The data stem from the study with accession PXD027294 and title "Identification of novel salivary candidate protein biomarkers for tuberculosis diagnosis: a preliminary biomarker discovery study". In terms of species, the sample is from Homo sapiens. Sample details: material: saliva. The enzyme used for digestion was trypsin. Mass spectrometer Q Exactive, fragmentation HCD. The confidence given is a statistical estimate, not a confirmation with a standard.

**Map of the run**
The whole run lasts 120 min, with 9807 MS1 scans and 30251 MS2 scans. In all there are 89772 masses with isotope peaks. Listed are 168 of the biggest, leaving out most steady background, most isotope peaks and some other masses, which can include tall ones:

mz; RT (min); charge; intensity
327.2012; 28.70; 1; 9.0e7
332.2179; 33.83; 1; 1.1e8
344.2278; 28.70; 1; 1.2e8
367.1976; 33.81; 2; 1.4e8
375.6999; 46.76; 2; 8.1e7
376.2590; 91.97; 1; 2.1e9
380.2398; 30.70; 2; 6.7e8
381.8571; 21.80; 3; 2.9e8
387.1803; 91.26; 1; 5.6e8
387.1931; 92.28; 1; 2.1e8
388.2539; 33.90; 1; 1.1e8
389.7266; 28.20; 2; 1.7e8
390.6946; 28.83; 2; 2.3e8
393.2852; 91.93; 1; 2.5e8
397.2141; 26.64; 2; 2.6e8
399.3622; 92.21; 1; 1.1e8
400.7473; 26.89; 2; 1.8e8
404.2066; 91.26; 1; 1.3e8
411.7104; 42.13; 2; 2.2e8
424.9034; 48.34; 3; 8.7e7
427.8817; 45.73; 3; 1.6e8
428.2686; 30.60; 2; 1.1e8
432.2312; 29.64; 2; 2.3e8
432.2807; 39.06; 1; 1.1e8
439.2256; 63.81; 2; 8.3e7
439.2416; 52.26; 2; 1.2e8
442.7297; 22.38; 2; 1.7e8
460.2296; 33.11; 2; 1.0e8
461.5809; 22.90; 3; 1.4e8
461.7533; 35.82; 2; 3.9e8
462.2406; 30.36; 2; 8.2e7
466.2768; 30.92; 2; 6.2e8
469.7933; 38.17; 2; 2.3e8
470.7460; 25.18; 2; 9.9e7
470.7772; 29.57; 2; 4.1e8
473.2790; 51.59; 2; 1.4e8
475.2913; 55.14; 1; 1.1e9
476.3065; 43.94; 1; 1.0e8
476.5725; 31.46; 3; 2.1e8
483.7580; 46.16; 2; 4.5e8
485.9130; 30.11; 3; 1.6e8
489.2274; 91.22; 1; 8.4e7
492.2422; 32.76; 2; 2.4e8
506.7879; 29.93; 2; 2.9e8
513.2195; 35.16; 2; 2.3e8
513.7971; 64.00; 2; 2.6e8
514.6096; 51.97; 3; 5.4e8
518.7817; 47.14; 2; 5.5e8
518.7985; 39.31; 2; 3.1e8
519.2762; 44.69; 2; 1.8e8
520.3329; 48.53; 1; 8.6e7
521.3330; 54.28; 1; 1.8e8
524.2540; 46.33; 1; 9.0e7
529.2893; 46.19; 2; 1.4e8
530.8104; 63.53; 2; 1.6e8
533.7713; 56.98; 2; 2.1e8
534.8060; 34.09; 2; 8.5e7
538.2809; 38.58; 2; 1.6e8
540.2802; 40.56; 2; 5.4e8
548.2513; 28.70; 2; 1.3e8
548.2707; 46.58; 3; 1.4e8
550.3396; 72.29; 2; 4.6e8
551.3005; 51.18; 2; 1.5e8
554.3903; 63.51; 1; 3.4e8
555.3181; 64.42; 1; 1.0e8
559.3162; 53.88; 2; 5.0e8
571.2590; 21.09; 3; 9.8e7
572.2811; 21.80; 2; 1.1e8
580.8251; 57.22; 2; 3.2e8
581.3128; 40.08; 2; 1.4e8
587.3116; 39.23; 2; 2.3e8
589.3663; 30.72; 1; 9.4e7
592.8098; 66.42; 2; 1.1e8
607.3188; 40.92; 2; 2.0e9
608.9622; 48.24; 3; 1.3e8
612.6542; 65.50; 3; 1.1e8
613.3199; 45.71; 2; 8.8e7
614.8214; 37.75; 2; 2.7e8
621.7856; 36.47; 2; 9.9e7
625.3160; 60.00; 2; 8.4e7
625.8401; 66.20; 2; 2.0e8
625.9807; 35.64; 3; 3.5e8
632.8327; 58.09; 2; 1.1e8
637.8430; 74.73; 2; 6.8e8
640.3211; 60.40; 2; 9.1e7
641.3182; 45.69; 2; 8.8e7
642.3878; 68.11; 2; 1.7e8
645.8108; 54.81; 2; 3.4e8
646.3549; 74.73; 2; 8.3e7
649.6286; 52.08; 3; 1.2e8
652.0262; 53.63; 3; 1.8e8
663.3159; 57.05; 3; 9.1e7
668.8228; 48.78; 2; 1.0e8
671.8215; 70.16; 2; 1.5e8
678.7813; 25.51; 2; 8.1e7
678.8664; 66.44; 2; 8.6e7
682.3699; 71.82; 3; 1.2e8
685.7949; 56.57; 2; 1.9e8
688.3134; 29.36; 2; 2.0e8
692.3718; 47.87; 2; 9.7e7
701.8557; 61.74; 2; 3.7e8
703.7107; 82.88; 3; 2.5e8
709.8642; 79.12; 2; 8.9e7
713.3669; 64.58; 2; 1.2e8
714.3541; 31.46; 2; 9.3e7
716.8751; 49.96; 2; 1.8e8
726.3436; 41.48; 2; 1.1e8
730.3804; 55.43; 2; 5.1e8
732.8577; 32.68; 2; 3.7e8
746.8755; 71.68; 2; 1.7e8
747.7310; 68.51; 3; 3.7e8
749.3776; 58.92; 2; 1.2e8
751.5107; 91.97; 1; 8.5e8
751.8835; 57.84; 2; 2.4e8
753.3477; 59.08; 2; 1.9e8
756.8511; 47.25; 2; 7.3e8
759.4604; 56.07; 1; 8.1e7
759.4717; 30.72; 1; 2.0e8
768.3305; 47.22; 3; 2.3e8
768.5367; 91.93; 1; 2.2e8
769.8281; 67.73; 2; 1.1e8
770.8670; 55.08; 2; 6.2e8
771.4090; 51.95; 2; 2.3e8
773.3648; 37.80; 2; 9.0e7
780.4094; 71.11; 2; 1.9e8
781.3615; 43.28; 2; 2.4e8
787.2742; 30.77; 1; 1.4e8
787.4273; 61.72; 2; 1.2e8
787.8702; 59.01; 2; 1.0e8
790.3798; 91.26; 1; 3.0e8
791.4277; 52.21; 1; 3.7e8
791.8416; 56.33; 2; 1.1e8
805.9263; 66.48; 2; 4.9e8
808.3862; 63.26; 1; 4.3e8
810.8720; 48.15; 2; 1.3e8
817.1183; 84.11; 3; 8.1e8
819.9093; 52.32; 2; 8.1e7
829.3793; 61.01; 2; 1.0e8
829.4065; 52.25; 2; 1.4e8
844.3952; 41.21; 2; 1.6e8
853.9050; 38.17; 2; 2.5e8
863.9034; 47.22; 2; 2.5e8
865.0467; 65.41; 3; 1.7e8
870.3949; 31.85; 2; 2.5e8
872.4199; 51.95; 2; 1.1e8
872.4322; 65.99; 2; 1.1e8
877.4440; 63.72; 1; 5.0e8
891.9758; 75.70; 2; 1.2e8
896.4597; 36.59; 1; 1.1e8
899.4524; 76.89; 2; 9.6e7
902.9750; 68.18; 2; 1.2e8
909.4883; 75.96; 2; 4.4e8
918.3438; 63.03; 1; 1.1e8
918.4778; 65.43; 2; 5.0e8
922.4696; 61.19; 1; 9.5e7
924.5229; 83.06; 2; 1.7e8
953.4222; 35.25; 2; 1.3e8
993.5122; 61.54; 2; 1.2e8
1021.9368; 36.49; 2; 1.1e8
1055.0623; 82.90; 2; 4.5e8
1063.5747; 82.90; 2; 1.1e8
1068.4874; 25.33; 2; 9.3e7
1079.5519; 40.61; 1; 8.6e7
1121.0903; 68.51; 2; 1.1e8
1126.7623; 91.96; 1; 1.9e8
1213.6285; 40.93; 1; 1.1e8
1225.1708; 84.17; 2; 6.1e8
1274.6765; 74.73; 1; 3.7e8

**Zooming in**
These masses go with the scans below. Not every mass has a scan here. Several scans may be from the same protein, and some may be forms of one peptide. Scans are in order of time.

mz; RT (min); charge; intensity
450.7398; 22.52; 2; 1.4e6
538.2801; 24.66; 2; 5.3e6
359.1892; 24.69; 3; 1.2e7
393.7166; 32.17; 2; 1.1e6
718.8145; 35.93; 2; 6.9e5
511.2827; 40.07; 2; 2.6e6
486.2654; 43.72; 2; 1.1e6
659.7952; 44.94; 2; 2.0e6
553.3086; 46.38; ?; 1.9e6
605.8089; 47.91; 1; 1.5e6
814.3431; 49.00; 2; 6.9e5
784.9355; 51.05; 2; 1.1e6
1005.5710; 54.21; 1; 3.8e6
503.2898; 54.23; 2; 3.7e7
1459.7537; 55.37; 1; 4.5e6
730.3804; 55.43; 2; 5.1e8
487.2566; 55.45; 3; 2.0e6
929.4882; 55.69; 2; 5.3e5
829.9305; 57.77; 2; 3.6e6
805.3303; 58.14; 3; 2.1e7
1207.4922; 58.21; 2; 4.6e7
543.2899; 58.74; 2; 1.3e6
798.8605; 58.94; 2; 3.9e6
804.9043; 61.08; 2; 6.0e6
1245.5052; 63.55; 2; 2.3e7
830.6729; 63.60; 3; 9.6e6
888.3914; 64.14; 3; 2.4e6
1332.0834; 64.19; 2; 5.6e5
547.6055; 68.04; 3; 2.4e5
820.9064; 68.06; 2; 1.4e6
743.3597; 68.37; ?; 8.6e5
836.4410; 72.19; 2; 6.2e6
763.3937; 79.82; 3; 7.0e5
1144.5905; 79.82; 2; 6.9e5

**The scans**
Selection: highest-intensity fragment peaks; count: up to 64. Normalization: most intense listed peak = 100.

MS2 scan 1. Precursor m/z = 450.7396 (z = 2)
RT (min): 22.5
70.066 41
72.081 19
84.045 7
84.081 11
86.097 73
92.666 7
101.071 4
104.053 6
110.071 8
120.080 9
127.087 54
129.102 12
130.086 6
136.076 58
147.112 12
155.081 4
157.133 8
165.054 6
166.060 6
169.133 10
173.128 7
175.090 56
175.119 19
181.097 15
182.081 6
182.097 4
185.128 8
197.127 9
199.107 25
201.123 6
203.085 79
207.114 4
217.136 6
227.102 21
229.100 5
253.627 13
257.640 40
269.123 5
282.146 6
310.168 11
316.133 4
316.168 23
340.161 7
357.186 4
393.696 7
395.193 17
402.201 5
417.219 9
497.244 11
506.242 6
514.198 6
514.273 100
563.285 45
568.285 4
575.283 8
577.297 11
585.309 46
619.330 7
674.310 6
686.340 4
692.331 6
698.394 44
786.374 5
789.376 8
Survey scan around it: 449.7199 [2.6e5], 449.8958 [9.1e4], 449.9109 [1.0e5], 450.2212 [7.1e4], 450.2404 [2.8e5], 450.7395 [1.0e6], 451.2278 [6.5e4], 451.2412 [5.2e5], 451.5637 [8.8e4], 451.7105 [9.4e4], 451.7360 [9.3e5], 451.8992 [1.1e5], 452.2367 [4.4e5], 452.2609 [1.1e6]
Proposed peptide: AMLAPGNAR
Conf.: 99%
Protein: Scavenger receptor cysteine-rich domain-containing protein DMBT1 (DMBT1, Q9UGM3)
Assigned peaks: 70.066 imm(P); 86.097 imm(L/I); 104.053 imm(M); 127.087 int(PG-CO); 155.081 int(PG); 157.133 int(LA-CO); 175.090 a2; 175.119 y1; 185.128 int(LA); 203.085 b2; 257.640 y5++; 269.123 int(PGN); 316.168 b3; 340.161 int(APGN); 417.219 y4; 497.244 y5-NH3; 514.273 y5; 568.285 y6-NH3; 585.309 y6; 698.394 y7

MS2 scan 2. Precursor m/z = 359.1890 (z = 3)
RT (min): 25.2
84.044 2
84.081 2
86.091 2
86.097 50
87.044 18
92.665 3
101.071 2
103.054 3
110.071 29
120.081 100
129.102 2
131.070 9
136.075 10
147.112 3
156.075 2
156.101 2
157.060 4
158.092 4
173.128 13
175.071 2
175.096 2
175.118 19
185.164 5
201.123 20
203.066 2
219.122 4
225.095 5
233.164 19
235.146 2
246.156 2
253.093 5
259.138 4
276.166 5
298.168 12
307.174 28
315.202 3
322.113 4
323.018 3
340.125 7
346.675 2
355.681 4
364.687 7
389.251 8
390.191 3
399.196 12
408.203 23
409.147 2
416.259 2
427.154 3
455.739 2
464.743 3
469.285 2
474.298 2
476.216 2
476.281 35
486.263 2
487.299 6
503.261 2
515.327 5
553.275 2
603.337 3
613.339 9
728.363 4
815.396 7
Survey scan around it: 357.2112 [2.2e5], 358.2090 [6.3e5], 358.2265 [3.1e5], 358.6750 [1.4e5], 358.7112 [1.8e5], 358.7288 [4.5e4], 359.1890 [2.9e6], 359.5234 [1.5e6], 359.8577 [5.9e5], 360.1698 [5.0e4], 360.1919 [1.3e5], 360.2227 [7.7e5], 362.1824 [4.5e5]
Proposed peptide: FISDHSITR
Conf.: 99%
Protein: Scavenger receptor cysteine-rich domain-containing protein DMBT1 (DMBT1, Q9UGM3)
Assigned peaks: 86.097 imm(L/I); 110.071 imm(H); 120.081 imm(F); 158.092 y1-NH3; 173.128 int(IS-CO); 175.071 int(SD-CO); 175.118 y1; 201.123 int(IS); 203.066 int(SD); 225.095 int(HS); 233.164 a2; 253.093 int(DH); 259.138 y2-NH3; 276.166 y2; 298.168 y5-H2O++; 307.174 y5++; 322.113 int(SDH-H2O); 340.125 int(SDH); 355.681 y6-H2O++; 364.687 y6++; 389.251 y3; 399.196 y7-H2O++; 408.203 y7++; 427.154 int(SDHS); 455.739 y8-H2O++; 464.743 y8++; 476.281 y4; 613.339 y5; 728.363 y6; 815.396 y7

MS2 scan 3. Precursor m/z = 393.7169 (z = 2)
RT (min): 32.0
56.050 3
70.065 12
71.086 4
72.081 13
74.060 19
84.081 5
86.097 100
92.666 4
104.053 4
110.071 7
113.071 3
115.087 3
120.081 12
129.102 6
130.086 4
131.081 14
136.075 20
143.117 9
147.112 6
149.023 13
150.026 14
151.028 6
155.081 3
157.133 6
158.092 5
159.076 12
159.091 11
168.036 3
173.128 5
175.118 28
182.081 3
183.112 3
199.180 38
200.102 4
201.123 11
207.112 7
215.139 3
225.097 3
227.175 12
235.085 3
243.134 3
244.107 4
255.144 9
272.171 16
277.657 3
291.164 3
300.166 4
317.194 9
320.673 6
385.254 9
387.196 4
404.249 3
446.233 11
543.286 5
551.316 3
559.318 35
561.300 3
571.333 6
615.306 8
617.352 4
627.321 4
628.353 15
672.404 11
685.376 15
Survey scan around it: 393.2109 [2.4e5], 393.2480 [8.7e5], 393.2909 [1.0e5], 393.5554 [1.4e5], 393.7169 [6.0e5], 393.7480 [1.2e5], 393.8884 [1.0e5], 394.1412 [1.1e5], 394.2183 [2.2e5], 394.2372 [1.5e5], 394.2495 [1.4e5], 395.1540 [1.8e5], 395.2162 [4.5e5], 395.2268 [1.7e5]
Proposed peptide: TGGWIPR
Conf.: 99%
Protein: Scavenger receptor cysteine-rich domain-containing protein DMBT1 (DMBT1, Q9UGM3)
Assigned peaks: 70.065 imm(P); 74.060 a1; 86.097 imm(L/I); 131.081 a2; 158.092 y1-NH3; 159.076 b2; 159.091 imm(W); 175.118 y1; 244.107 int(GW); 255.144 y2-NH3; 272.171 y2; 277.657 y4-NH3++; 385.254 y3; 571.333 y4; 628.353 y5; 685.376 y6

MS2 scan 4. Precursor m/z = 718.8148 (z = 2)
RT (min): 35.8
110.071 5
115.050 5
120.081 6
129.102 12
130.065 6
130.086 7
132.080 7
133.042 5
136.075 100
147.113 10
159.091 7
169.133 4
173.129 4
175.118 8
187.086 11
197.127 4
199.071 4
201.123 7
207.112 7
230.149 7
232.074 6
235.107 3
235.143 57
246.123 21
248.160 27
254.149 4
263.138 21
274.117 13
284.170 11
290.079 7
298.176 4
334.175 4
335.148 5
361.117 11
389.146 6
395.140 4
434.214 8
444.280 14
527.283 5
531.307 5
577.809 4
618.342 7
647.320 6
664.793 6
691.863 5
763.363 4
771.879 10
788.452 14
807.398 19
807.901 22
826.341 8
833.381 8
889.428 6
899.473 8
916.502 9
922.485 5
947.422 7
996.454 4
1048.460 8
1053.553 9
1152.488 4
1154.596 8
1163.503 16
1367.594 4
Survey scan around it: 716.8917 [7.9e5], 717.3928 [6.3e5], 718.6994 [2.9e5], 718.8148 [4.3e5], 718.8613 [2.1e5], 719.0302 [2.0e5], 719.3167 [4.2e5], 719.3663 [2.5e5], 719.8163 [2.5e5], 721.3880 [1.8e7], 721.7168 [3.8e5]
Proposed peptide: SWDTNDANVVC[Carbamidomethyl]R
Conf.: 95%
Protein: Scavenger receptor cysteine-rich domain-containing protein DMBT1 (DMBT1, Q9UGM3)
Assigned peaks: 133.042 imm(C(cam)); 159.091 imm(W); 175.118 y1; 246.123 a2; 274.117 b2; 335.148 y2; 389.146 b3; 434.214 y3; 647.320 y5; 833.381 y7; 947.422 y8; 1048.460 y9; 1163.503 y10

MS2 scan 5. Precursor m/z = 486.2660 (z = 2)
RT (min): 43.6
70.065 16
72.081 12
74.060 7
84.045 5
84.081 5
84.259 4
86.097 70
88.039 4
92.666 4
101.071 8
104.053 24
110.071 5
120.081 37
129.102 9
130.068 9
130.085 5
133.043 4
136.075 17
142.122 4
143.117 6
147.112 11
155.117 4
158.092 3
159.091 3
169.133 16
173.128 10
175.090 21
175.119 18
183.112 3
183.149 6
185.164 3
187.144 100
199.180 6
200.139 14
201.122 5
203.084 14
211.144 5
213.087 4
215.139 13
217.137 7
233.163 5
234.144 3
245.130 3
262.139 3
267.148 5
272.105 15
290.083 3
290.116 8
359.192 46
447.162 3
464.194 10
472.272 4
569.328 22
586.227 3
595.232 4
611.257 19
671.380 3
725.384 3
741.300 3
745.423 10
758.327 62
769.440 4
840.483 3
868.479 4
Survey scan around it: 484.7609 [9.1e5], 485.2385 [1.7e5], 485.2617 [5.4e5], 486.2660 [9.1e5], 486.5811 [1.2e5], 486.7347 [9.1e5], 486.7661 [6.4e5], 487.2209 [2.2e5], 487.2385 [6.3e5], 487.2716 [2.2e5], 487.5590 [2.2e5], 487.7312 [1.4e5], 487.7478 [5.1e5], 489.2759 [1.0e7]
Proposed peptide: MASIPLPDK
Conf.: 99%
Protein: Purine nucleoside phosphorylase (PNP, P00491)
Assigned peaks: 70.065 imm(P); 84.081 imm(K-NH3); 86.097 imm(L/I); 88.039 imm(D); 104.053 imm(M); 129.102 y1-H2O; 130.085 y1-NH3; 147.112 y1; 175.090 a2; 203.084 b2; 262.139 y2; 272.105 b3-H2O; 290.116 b3; 359.192 y3; 472.272 y4; 569.328 y5; 769.440 y7; 840.483 y8

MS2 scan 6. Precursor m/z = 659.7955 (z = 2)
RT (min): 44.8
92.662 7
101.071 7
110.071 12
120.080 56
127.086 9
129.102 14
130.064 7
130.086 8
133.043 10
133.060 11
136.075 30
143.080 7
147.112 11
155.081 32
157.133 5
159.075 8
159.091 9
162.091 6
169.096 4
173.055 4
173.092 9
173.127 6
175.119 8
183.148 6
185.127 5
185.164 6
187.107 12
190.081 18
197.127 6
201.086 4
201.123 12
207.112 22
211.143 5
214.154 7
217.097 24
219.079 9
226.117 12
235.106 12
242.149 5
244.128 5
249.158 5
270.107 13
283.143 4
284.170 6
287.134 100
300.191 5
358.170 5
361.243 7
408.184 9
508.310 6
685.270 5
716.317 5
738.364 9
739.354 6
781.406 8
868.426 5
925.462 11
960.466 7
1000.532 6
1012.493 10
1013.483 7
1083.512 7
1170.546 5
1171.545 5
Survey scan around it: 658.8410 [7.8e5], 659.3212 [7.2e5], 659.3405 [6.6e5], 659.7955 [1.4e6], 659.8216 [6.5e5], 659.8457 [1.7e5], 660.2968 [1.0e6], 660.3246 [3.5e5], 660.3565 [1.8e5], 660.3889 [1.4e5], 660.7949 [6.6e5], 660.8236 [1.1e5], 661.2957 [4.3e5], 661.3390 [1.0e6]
Proposed peptide: QLGC[Carbamidomethyl]GWATSAPGN
Conf.: 80%
Protein: Scavenger receptor cysteine-rich domain-containing protein DMBT1 (DMBT1, Q9UGM3), if the peptide is right
Assigned peaks: 101.071 a1; 133.043 imm(C(cam)); 133.060 y1; 159.091 imm(W); 173.055 y2-NH3; 190.081 y2; 214.154 a2; 226.117 int(APG); 242.149 b2; 270.107 y3-NH3; 287.134 y3; 358.170 y4; 685.270 b6-NH3

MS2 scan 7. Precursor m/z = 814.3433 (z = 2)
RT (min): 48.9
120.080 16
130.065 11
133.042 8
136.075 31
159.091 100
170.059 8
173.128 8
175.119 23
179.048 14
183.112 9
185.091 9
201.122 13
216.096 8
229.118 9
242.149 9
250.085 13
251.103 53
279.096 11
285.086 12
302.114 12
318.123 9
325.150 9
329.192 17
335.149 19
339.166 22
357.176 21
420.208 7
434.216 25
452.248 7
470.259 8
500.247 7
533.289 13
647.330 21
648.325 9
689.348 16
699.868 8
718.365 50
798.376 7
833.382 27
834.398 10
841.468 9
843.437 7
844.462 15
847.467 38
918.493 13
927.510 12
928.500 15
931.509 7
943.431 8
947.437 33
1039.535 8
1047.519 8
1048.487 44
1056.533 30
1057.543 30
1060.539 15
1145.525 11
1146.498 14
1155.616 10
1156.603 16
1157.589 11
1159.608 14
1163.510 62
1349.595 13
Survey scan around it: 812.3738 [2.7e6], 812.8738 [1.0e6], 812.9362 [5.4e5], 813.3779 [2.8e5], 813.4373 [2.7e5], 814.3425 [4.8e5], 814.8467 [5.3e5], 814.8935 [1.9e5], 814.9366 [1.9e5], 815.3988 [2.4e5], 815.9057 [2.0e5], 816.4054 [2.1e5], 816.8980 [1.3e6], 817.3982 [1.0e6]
Proposed peptide: DYWDTNDANVVC[Carbamidomethyl]R
Conf.: 99%
Protein: Scavenger receptor cysteine-rich domain-containing protein DMBT1 (DMBT1, Q9UGM3)
Assigned peaks: 133.042 imm(C(cam)); 136.075 imm(Y); 159.091 imm(W); 175.119 y1; 216.096 int(TN); 251.103 a2; 279.096 b2; 302.114 int(WD); 318.123 y2-NH3; 335.149 y2; 434.216 y3; 533.289 y4; 647.330 y5; 718.365 y6; 833.382 y7; 947.437 y8; 1048.487 y9; 1146.498 y10-NH3; 1163.510 y10; 1349.595 y11

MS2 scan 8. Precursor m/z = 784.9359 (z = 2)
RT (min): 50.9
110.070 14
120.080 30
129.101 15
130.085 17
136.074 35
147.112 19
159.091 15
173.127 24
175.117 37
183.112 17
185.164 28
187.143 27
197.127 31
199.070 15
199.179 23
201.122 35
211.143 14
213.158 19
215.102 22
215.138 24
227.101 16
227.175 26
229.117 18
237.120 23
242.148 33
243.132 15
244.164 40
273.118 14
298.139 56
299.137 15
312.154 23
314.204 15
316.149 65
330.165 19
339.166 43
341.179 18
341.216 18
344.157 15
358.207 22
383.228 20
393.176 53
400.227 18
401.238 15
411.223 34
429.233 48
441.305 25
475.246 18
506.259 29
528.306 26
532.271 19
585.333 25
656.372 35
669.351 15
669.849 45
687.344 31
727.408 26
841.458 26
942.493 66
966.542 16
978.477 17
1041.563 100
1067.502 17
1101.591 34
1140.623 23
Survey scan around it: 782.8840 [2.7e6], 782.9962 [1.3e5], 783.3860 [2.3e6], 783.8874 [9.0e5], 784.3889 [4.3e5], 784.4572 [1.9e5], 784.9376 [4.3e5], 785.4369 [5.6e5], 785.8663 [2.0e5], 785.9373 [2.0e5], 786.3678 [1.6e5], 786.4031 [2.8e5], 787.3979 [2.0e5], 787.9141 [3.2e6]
Proposed peptide: VDTLVVTNAAGGLNPK
Conf.: 99%
Protein: Purine nucleoside phosphorylase (PNP, P00491)
Assigned peaks: 129.101 y1-H2O; 130.085 y1-NH3; 147.112 y1; 215.102 b2; 244.164 y2; 298.139 b3-H2O; 312.154 int(DTL-H2O); 314.204 int(TLV); 316.149 b3; 330.165 int(DTL); 341.179 y3-NH3; 358.207 y3; 401.238 a4; 411.223 b4-H2O; 429.233 b4; 528.306 b5; 585.333 y6; 656.372 y7; 727.408 y8; 841.458 y9; 942.493 y10; 1041.563 b11; 1140.623 y12

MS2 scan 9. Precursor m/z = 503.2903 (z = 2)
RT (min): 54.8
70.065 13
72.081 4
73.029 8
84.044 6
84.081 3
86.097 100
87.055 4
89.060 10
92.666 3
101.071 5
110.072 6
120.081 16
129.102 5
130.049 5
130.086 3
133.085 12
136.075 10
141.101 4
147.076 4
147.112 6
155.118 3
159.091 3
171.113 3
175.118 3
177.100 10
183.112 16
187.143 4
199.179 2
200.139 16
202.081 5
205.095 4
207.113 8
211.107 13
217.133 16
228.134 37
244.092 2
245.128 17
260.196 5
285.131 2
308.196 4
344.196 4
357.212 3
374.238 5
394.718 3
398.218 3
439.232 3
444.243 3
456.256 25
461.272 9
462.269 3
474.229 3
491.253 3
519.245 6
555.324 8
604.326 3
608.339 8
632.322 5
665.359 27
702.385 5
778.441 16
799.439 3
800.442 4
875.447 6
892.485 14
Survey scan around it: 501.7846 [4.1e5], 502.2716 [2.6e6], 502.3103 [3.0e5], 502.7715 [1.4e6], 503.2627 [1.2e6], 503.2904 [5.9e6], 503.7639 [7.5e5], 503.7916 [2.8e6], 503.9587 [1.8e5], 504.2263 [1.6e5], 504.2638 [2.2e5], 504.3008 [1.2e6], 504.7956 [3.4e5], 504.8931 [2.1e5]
Proposed peptide: INLGFSNLK
Conf.: 99%
Protein: Scavenger receptor cysteine-rich domain-containing protein DMBT1 (DMBT1, Q9UGM3)
Assigned peaks: 84.081 imm(K-NH3); 86.097 imm(L/I); 87.055 imm(N); 120.081 imm(F); 129.102 y1-H2O; 130.086 y1-NH3; 147.112 y1; 171.113 int(LG); 177.100 int(GF-CO); 200.139 a2; 202.081 int(SN); 205.095 int(GF); 211.107 b2-NH3; 228.134 b2; 260.196 y2; 357.212 y3-NH3; 374.238 y3; 444.243 y4-NH3; 461.272 y4; 608.339 y5; 665.359 y6; 778.441 y7; 892.485 y8

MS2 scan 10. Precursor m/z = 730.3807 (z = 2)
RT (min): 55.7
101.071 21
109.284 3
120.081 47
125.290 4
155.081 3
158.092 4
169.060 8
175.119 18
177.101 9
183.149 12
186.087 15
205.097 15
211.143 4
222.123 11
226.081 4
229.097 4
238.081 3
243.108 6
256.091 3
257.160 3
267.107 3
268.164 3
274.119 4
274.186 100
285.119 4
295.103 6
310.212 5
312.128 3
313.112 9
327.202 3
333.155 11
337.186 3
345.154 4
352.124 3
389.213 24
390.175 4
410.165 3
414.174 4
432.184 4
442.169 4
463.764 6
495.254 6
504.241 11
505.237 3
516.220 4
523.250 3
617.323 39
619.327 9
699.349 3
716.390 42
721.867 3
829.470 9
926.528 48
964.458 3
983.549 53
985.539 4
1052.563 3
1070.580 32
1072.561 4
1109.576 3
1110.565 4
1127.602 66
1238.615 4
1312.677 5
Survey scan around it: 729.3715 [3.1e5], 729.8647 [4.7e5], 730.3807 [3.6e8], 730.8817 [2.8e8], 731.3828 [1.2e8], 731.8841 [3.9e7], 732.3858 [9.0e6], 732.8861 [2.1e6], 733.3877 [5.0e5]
Proposed peptide: FGQGSGPIVLDDVR
Conf.: 99%
Protein: Scavenger receptor cysteine-rich domain-containing protein DMBT1 (DMBT1, Q9UGM3)
Assigned peaks: 101.071 imm(Q); 120.081 imm(F); 155.081 int(GP); 158.092 y1-NH3; 175.119 y1; 177.101 a2; 183.149 int(PI-CO); 186.087 int(GQ); 205.097 b2; 211.143 int(PI); 243.108 int(GQG); 257.160 y2-NH3; 268.164 int(GPI); 274.186 y2; 310.212 int(PIV); 333.155 b3; 389.213 y3; 390.175 b4; 463.764 y8++; 504.241 y4; 516.220 b6-H2O; 617.323 y5; 619.327 y12-H2O++; 716.390 y6; 721.867 prec-NH3++; 829.470 y7; 926.528 y8; 983.549 y9; 1052.563 y10-H2O; 1070.580 y10; 1110.565 y11-NH3; 1127.602 y11; 1312.677 y13

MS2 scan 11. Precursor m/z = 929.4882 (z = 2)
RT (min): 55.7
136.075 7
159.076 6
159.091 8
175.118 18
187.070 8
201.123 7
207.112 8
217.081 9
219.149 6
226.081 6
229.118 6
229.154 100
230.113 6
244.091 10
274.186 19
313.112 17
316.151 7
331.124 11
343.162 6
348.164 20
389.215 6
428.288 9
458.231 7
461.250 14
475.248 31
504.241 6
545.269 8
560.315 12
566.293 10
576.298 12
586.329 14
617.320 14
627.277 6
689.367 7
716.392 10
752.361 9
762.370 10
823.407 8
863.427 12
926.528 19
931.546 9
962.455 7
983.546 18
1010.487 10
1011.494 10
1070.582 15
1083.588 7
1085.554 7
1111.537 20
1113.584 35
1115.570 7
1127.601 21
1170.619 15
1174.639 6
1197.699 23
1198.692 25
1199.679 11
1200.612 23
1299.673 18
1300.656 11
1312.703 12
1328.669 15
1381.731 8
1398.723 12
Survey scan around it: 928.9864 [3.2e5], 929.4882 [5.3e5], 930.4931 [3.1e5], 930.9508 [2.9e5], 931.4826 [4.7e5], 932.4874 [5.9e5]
Compared with scan 10, the neutral mass is about 398.21 Da heavier. Recurring here: that scan's y3, y4, y5, y6, y8, y9, y10 and y11.
Proposed peptide: GNARFGQGSGPIVLDDVR
Conf.: 90%
Protein: Scavenger receptor cysteine-rich domain-containing protein DMBT1 (DMBT1, Q9UGM3)
Assigned peaks: 175.118 y1; 226.081 b3-NH3; 274.186 y2; 389.215 y3; 504.241 y4; 617.320 y5; 716.392 y6; 926.528 y8; 983.546 y9; 1070.582 y10; 1127.601 y11

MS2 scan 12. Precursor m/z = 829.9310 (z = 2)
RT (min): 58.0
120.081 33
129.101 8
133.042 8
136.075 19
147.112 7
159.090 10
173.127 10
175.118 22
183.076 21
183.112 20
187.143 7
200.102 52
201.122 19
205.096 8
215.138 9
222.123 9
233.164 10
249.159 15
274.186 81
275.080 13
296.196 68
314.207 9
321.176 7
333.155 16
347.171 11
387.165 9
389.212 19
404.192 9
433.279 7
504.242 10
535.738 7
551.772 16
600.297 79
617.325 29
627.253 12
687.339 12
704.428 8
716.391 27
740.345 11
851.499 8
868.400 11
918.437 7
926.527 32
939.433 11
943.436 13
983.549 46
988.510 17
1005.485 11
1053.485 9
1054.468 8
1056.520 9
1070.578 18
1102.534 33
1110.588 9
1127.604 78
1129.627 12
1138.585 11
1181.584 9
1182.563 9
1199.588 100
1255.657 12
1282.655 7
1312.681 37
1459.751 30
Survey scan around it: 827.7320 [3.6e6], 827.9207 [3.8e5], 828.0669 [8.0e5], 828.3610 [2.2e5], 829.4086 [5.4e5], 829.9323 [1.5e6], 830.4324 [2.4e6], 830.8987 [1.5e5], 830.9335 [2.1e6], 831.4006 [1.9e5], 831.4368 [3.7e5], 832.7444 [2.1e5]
Compared with scan 10, the neutral mass is about 199.10 Da heavier. The peaks in common include that scan's y4, y5, y6, y8, y9, y10, y11 and y13. Shifted by that mass: scan 10's b2 to 404.192 (b4 here).
Proposed peptide: AQFGQGSGPIVLDDVR
Conf.: 99%
Protein: Scavenger receptor cysteine-rich domain-containing protein DMBT1 (DMBT1, Q9UGM3)
Assigned peaks: 120.081 imm(F); 175.118 y1; 183.076 b2-NH3; 200.102 b2; 205.096 int(FG); 274.186 y2; 333.155 int(QFG); 347.171 b3; 387.165 b4-NH3; 389.212 y3; 404.192 b4; 504.242 y4; 600.297 y5-NH3; 617.325 y5; 716.391 y6; 926.527 y8; 983.549 y9; 1070.578 y10; 1127.604 y11; 1138.585 b12-NH3; 1255.657 y12; 1312.681 y13; 1459.751 y14

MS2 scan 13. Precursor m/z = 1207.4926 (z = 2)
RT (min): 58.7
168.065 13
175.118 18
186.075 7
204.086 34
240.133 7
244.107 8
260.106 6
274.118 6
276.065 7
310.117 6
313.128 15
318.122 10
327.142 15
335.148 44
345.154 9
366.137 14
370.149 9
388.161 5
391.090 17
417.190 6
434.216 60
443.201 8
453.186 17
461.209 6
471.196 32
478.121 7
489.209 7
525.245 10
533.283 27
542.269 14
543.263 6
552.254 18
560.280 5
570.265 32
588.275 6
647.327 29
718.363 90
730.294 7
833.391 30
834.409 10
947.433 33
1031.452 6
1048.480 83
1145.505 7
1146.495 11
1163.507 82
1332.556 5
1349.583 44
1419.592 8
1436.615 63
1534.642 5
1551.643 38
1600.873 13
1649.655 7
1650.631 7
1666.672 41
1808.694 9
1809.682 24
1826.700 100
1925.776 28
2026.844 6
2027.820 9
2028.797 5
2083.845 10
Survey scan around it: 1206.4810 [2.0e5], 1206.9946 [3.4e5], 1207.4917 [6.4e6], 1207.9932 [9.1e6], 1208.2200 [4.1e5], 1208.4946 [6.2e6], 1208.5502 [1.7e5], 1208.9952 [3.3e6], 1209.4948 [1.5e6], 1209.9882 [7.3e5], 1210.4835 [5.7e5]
Compared with scan 4, this peptide measures about 977.36 Da heavier. The peaks in common include that scan's y1, y2, y3, y5, y7, y8, y9 and y10.
Proposed peptide: GSWGTVC[Carbamidomethyl]DDSWDTNDANVVC[Carbamidomethyl]R
Conf.: 99%
Protein: Scavenger receptor cysteine-rich domain-containing protein DMBT1 (DMBT1, Q9UGM3)
Assigned peaks: 175.118 y1; 244.107 int(WG); 260.106 int(VC[Carbamidomethyl]); 274.118 int(SW); 276.065 int(C[Carbamidomethyl]D); 313.128 b3-H2O; 318.122 y2-NH3; 327.142 int(WGT-H2O); 335.148 y2; 345.154 int(WGT); 370.149 b4-H2O; 388.161 b4; 391.090 int(C[Carbamidomethyl]DD); 417.190 y3-NH3; 434.216 y3; 461.209 a5; 471.196 b5-H2O; 478.121 int(C[Carbamidomethyl]DDS); 489.209 b5; 533.283 y4; 560.280 a6; 570.265 b6-H2O; 588.275 b6; 647.327 y5; 718.363 y6; 730.294 b7-H2O; 833.391 y7; 947.433 y8; 1031.452 y9-NH3; 1048.480 y9; 1145.505 y10-H2O; 1163.507 y10; 1332.556 y11-NH3; 1349.583 y11; 1419.592 y12-NH3; 1436.615 y12; 1551.643 y13; 1649.655 y14-NH3; 1666.672 y14; 1808.694 y15-H2O; 1809.682 y15-NH3; 1826.700 y15; 1925.776 y16; 2083.845 y18

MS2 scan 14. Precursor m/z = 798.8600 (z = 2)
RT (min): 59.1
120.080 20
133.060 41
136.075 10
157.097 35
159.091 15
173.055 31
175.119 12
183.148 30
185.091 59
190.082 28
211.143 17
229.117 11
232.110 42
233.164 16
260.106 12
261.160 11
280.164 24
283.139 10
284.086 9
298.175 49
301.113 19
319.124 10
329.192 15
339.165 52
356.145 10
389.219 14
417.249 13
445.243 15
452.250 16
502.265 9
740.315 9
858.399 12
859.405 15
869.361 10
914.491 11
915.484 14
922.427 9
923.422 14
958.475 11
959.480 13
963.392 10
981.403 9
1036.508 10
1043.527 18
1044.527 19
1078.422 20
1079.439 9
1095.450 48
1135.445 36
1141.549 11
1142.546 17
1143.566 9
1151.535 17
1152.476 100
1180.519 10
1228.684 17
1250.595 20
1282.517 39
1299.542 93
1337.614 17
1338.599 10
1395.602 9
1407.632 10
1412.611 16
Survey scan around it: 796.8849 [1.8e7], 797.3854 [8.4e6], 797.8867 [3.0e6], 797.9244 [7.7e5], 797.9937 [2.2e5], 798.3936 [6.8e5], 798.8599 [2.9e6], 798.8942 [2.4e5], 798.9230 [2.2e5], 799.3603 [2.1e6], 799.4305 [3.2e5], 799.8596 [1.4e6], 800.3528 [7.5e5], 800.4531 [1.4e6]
Proposed peptide: C[Carbamidomethyl]VWDIEVQN[Deamidated]NYR
Conf.: 35%
Alternative assignments: C[Carbamidomethyl]VWDIEVQ[Deamidated]NNYR, 20%; C[Carbamidomethyl]VWDIEVQNN[Deamidated]YR, 10%
Protein: Scavenger receptor cysteine-rich domain-containing protein DMBT1 (DMBT1, Q9UGM3), if the peptide is right
Assigned peaks (best match): 136.075 imm(Y); 159.091 imm(W); 175.119 y1; 232.110 a2; 260.106 b2; 923.422 y7; 1036.508 y8; 1151.535 y9; 1337.614 y10

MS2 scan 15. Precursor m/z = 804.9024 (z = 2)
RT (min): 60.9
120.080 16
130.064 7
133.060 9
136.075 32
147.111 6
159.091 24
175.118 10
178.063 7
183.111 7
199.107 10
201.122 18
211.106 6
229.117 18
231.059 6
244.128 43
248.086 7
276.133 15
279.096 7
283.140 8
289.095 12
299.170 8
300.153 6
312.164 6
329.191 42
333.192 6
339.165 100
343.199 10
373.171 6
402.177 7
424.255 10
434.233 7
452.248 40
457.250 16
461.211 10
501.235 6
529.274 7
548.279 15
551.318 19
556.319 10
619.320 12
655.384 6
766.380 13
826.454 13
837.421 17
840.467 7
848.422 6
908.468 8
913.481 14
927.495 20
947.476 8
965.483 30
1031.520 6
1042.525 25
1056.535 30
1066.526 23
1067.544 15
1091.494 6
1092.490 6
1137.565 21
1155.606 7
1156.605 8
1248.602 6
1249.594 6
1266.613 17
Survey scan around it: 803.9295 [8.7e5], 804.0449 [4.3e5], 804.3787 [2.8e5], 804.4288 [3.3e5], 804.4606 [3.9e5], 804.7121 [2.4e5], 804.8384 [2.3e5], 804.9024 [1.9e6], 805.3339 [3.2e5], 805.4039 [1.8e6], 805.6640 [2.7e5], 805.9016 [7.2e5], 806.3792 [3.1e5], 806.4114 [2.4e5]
Proposed peptide: LTQAQIFDYGEIPN
Conf.: 35%
Protein: Purine nucleoside phosphorylase (PNP, P00491), if the peptide is right
Assigned peaks: 120.080 imm(F); 133.060 y1; 136.075 imm(Y); 343.199 b3; 529.274 y5; 655.384 b6; 1137.565 b10; 1248.602 b11-H2O; 1249.594 b11-NH3; 1266.613 b11

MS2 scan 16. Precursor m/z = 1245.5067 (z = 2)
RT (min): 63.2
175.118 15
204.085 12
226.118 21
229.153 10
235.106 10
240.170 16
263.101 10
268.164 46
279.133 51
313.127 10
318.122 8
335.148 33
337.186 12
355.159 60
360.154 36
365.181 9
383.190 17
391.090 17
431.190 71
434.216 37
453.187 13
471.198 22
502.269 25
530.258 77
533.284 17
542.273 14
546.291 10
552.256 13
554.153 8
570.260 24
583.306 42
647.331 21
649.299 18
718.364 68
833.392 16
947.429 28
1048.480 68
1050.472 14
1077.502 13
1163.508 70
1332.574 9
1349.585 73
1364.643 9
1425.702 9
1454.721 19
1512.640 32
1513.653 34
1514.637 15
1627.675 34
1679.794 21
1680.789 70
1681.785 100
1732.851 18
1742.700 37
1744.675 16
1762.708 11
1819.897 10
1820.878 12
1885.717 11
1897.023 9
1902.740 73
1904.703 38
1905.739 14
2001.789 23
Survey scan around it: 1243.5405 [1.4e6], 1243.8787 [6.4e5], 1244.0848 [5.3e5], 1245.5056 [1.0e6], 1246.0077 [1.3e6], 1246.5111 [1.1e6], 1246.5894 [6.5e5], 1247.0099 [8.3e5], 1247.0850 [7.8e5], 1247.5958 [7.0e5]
Relative to scan 7, this peptide measures about 862.33 Da heavier. The peaks in common include scan 7's y4, y5, y6, y7, y8, y9, y10 and y11.
Proposed peptide: GSWGTVC[Carbamidomethyl]DDYWDTNDANVVC[Carbamidomethyl]R
Conf.: 99%
Protein: Scavenger receptor cysteine-rich domain-containing protein DMBT1 (DMBT1, Q9UGM3)
Assigned peaks: 175.118 y1; 313.127 b3-H2O; 318.122 y2-NH3; 335.148 y2; 391.090 int(C[Carbamidomethyl]DD); 434.216 y3; 471.198 b5-H2O; 533.284 y4; 554.153 int(C[Carbamidomethyl]DDY); 570.260 b6-H2O; 647.331 y5; 718.364 y6; 833.392 y7; 947.429 y8; 1048.480 y9; 1163.508 y10; 1349.585 y11; 1512.640 y12; 1513.653 y12 M+1; 1627.675 y13; 1742.700 y14; 1885.717 y15-NH3; 1902.740 y15; 2001.789 y16

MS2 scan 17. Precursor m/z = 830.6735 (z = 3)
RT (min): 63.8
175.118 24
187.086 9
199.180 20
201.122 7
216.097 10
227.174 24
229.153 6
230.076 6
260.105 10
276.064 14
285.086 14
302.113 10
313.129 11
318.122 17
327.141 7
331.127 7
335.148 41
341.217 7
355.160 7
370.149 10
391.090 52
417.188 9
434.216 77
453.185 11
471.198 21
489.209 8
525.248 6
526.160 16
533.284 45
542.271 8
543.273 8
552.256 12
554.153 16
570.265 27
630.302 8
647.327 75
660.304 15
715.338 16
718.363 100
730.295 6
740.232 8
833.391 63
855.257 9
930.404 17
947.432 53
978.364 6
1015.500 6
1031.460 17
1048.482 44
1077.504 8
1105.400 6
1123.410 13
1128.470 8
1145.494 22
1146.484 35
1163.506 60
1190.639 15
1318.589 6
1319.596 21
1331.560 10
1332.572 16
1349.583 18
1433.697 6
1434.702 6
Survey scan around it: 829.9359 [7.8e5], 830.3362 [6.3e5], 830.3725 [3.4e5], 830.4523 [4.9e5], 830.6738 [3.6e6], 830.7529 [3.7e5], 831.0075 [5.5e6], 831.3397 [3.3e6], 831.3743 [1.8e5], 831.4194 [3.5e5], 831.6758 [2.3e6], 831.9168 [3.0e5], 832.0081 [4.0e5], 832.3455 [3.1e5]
The same neutral mass as scan 16, at another charge. The peaks in common include scan 16's y4, y5, y6, y7, y8, y9, y10 and y11.
Proposed peptide: GSWGTVC[Carbamidomethyl]DDYWDTNDANVVC[Carbamidomethyl]R
Conf.: 99%
Protein: Scavenger receptor cysteine-rich domain-containing protein DMBT1 (DMBT1, Q9UGM3)
Assigned peaks: 175.118 y1; 201.122 int(TV); 216.097 int(TN); 230.076 int(ND); 260.105 int(VC[Carbamidomethyl]); 276.064 int(C[Carbamidomethyl]D); 302.113 int(WD); 313.129 b3-H2O; 318.122 y2-NH3; 335.148 y2; 370.149 b4-H2O; 391.090 int(C[Carbamidomethyl]DD); 417.188 y3-NH3; 434.216 y3; 471.198 b5-H2O; 489.209 b5; 533.284 y4; 554.153 int(C[Carbamidomethyl]DDY); 570.265 b6-H2O; 630.302 y5-NH3; 647.327 y5; 718.363 y6; 730.295 b7-H2O; 833.391 y7; 930.404 y8-NH3; 947.432 y8; 978.364 b9; 1031.460 y9-NH3; 1048.482 y9; 1123.410 b10-H2O; 1145.494 y10-H2O; 1146.484 y10-NH3; 1163.506 y10; 1349.583 y11

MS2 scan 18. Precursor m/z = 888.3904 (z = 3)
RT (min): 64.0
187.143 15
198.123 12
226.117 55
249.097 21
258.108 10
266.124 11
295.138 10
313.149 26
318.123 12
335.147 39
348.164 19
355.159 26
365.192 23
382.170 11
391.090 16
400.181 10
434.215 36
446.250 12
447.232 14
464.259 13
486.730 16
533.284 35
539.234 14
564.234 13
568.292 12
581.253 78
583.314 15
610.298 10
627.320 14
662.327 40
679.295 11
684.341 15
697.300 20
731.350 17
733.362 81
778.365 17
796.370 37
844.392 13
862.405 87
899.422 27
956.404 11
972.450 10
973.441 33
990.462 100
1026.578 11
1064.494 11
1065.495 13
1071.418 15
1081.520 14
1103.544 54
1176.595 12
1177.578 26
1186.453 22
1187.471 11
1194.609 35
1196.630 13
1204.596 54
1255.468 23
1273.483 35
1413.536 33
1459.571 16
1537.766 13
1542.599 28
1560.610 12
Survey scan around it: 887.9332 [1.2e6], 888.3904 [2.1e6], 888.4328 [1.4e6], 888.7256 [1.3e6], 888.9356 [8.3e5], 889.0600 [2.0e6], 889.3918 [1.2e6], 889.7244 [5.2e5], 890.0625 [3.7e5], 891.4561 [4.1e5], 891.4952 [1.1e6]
Proposed peptide: HGGTWGTVC[Carbamidomethyl]DDSWTIQEAEVVC[Carbamidomethyl]R
Conf.: 99%
Protein: Scavenger receptor cysteine-rich domain-containing protein DMBT1 (DMBT1, Q9UGM3)
Assigned peaks: 258.108 int(QE); 318.123 y2-NH3; 335.147 y2; 391.090 int(C[Carbamidomethyl]DD); 434.215 y3; 486.730 y8-H2O++; 533.284 y4; 539.234 b5; 662.327 y5; 679.295 b7-H2O; 697.300 b7; 733.362 y6; 778.365 b8-H2O; 796.370 b8; 844.392 y7-H2O; 862.405 y7; 956.404 b9; 972.450 y8-H2O; 973.441 y8-NH3; 990.462 y8; 1071.418 b10; 1103.544 y9; 1186.453 b11; 1204.596 y10; 1255.468 b12-H2O; 1273.483 b12; 1459.571 b13; 1542.599 b14-H2O; 1560.610 b14

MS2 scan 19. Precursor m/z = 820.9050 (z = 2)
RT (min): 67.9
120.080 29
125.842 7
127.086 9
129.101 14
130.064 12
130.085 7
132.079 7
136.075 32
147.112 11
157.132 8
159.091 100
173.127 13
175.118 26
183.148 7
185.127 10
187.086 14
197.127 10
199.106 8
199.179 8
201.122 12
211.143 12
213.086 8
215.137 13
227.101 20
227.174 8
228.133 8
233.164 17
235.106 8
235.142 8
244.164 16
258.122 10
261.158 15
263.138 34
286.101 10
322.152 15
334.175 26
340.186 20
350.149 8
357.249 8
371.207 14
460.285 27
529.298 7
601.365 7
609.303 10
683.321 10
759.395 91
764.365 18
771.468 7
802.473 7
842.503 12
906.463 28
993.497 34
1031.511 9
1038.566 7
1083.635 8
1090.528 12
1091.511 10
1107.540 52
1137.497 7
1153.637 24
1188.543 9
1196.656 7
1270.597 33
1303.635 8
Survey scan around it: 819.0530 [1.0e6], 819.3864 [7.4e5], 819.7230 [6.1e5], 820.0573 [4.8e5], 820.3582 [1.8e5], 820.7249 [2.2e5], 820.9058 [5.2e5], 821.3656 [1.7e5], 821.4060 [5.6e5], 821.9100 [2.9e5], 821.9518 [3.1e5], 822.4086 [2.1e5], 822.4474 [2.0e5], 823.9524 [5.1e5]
Proposed peptide: LAWYNSFPSDATLR
Conf.: 99%
Protein: Scavenger receptor cysteine-rich domain-containing protein DMBT1 (DMBT1, Q9UGM3)
Assigned peaks: 120.080 imm(F); 136.075 imm(Y); 157.132 a2; 159.091 imm(W); 175.118 y1; 185.127 b2; 197.127 int(TL-H2O); 215.137 int(TL); 235.106 int(SF); 258.122 int(AW); 322.152 int(WY-CO); 350.149 int(WY); 371.207 b3; 460.285 y4; 759.395 y7; 764.365 y13++; 906.463 y8; 993.497 y9; 1107.540 y10; 1270.597 y11

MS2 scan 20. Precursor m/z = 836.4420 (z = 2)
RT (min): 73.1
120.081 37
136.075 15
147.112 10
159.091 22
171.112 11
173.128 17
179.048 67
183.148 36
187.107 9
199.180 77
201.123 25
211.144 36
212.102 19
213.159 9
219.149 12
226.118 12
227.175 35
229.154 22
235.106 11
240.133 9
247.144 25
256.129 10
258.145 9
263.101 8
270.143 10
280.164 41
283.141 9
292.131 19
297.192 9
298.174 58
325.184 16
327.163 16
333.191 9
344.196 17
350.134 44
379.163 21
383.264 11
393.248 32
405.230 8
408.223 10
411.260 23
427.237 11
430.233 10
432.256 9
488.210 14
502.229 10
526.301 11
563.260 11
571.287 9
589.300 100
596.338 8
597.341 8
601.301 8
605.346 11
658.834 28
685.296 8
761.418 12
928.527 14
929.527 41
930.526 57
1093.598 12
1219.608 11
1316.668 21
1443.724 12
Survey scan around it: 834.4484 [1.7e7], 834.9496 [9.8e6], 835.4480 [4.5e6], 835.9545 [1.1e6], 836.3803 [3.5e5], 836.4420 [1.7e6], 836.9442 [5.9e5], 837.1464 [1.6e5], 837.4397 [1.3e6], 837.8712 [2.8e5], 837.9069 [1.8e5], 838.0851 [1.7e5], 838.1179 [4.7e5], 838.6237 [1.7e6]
Proposed peptide: LLEPGC[Carbamidomethyl]QLESLWVK
Conf.: 75%
Protein: Ribonuclease inhibitor (RNH1, P13489), if the peptide is right
Assigned peaks: 147.112 y1; 159.091 imm(W); 199.180 a2; 227.175 b2; 229.154 y2-NH3; 432.256 y3; 601.301 y10-H2O++; 658.834 y11++; 761.418 y6; 1219.608 y10; 1316.668 y11

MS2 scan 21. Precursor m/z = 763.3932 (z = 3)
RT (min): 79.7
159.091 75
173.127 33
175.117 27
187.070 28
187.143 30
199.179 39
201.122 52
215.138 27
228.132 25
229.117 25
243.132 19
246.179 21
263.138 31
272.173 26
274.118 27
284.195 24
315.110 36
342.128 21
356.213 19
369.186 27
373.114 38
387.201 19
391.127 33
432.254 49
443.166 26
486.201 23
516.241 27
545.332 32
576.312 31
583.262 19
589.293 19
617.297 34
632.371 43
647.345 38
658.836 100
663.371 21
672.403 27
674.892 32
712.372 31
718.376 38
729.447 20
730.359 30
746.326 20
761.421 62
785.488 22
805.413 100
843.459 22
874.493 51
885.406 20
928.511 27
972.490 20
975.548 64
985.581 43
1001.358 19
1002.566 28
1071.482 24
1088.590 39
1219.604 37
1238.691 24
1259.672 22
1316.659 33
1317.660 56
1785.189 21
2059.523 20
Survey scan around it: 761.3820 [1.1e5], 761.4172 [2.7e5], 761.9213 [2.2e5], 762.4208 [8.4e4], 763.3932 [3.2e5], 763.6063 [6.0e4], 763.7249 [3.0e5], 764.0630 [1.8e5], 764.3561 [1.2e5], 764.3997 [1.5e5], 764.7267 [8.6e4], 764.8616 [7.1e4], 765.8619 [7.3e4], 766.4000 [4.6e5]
Proposed peptide: LLC[Carbamidomethyl]ETLLEPGC[Carbamidomethyl]QLESLWVK
Conf.: 99%
Protein: Ribonuclease inhibitor (RNH1, P13489)
Assigned peaks: 159.091 imm(W); 199.179 a2; 246.179 y2; 315.110 int(PGC[Carbamidomethyl]); 356.213 int(LLE); 369.186 b3-H2O; 373.114 int(C[Carbamidomethyl]ET-H2O); 387.201 b3; 391.127 int(C[Carbamidomethyl]ET); 432.254 y3; 443.166 int(PGC[Carbamidomethyl]Q); 516.241 b4; 545.332 y4; 589.293 a5; 617.297 b5; 632.371 y5; 658.836 y11++; 712.372 b6-H2O; 761.421 y6; 843.459 b7; 874.493 y7; 972.490 b8; 1002.566 y8; 1219.604 y10; 1316.659 y11

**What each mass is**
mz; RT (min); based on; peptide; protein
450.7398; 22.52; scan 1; AMLAPGNAR; DMBT1
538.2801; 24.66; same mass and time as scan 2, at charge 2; FISDHSITR; DMBT1
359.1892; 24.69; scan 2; FISDHSITR; DMBT1
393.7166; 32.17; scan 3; TGGWIPR; DMBT1
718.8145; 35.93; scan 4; SWDTNDANVVC[Carbamidomethyl]R; DMBT1
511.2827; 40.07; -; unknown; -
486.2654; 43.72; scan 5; MASIPLPDK; PNP
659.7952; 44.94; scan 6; QLGC[Carbamidomethyl]GWATSAPGN (uncertain); DMBT1, if the peptide is right
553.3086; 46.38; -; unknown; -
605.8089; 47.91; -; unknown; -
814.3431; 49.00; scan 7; DYWDTNDANVVC[Carbamidomethyl]R; DMBT1
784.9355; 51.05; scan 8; VDTLVVTNAAGGLNPK; PNP
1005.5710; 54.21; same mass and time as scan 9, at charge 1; INLGFSNLK; DMBT1
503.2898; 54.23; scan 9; INLGFSNLK; DMBT1
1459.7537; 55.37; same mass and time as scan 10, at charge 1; FGQGSGPIVLDDVR; DMBT1
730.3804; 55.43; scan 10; FGQGSGPIVLDDVR; DMBT1
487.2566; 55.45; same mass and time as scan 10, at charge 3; FGQGSGPIVLDDVR; DMBT1
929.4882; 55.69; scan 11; GNARFGQGSGPIVLDDVR; DMBT1
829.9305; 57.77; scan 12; AQFGQGSGPIVLDDVR; DMBT1
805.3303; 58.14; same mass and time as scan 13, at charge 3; GSWGTVC[Carbamidomethyl]DDSWDTNDANVVC[Carbamidomethyl]R; DMBT1
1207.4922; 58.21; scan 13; GSWGTVC[Carbamidomethyl]DDSWDTNDANVVC[Carbamidomethyl]R; DMBT1
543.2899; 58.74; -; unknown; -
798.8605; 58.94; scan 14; C[Carbamidomethyl]VWDIEVQN[Deamidated]NYR (only a guess); DMBT1, if the peptide is right
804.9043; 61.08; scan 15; LTQAQIFDYGEIPN (only a guess); PNP, if the peptide is right
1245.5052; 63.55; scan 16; GSWGTVC[Carbamidomethyl]DDYWDTNDANVVC[Carbamidomethyl]R; DMBT1
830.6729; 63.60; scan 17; GSWGTVC[Carbamidomethyl]DDYWDTNDANVVC[Carbamidomethyl]R; DMBT1
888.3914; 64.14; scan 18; HGGTWGTVC[Carbamidomethyl]DDSWTIQEAEVVC[Carbamidomethyl]R; DMBT1
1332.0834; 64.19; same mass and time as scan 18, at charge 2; HGGTWGTVC[Carbamidomethyl]DDSWTIQEAEVVC[Carbamidomethyl]R; DMBT1
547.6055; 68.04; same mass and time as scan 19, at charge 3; LAWYNSFPSDATLR; DMBT1
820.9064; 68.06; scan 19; LAWYNSFPSDATLR; DMBT1
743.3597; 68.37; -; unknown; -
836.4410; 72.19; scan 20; LLEPGC[Carbamidomethyl]QLESLWVK (uncertain); RNH1, if the peptide is right
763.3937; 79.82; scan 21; LLC[Carbamidomethyl]ETLLEPGC[Carbamidomethyl]QLESLWVK; RNH1
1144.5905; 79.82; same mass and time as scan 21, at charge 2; LLC[Carbamidomethyl]ETLLEPGC[Carbamidomethyl]QLESLWVK; RNH1

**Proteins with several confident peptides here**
- Scans 1, 2, 3, 4, 7, 9, 10, 11, 12, 13, 16, 17, 18 and 19: 13 peptides of Scavenger receptor cysteine-rich domain-containing protein DMBT1 (DMBT1, Q9UGM3). These scans cover residues 20-26, 121-141, 253-273, 287-302, 414-431, 540-548, 1804-1812, 1871-1884, 1903-1925 and 2099-2107 of its 2413 residues. Scans 6 and 14 may belong here too.
- Scans 5 and 8: 2 peptides of Purine nucleoside phosphorylase (PNP, P00491). These scans cover residues 108-123 and 279-287 of its 289 residues. Scan 15 may belong here too.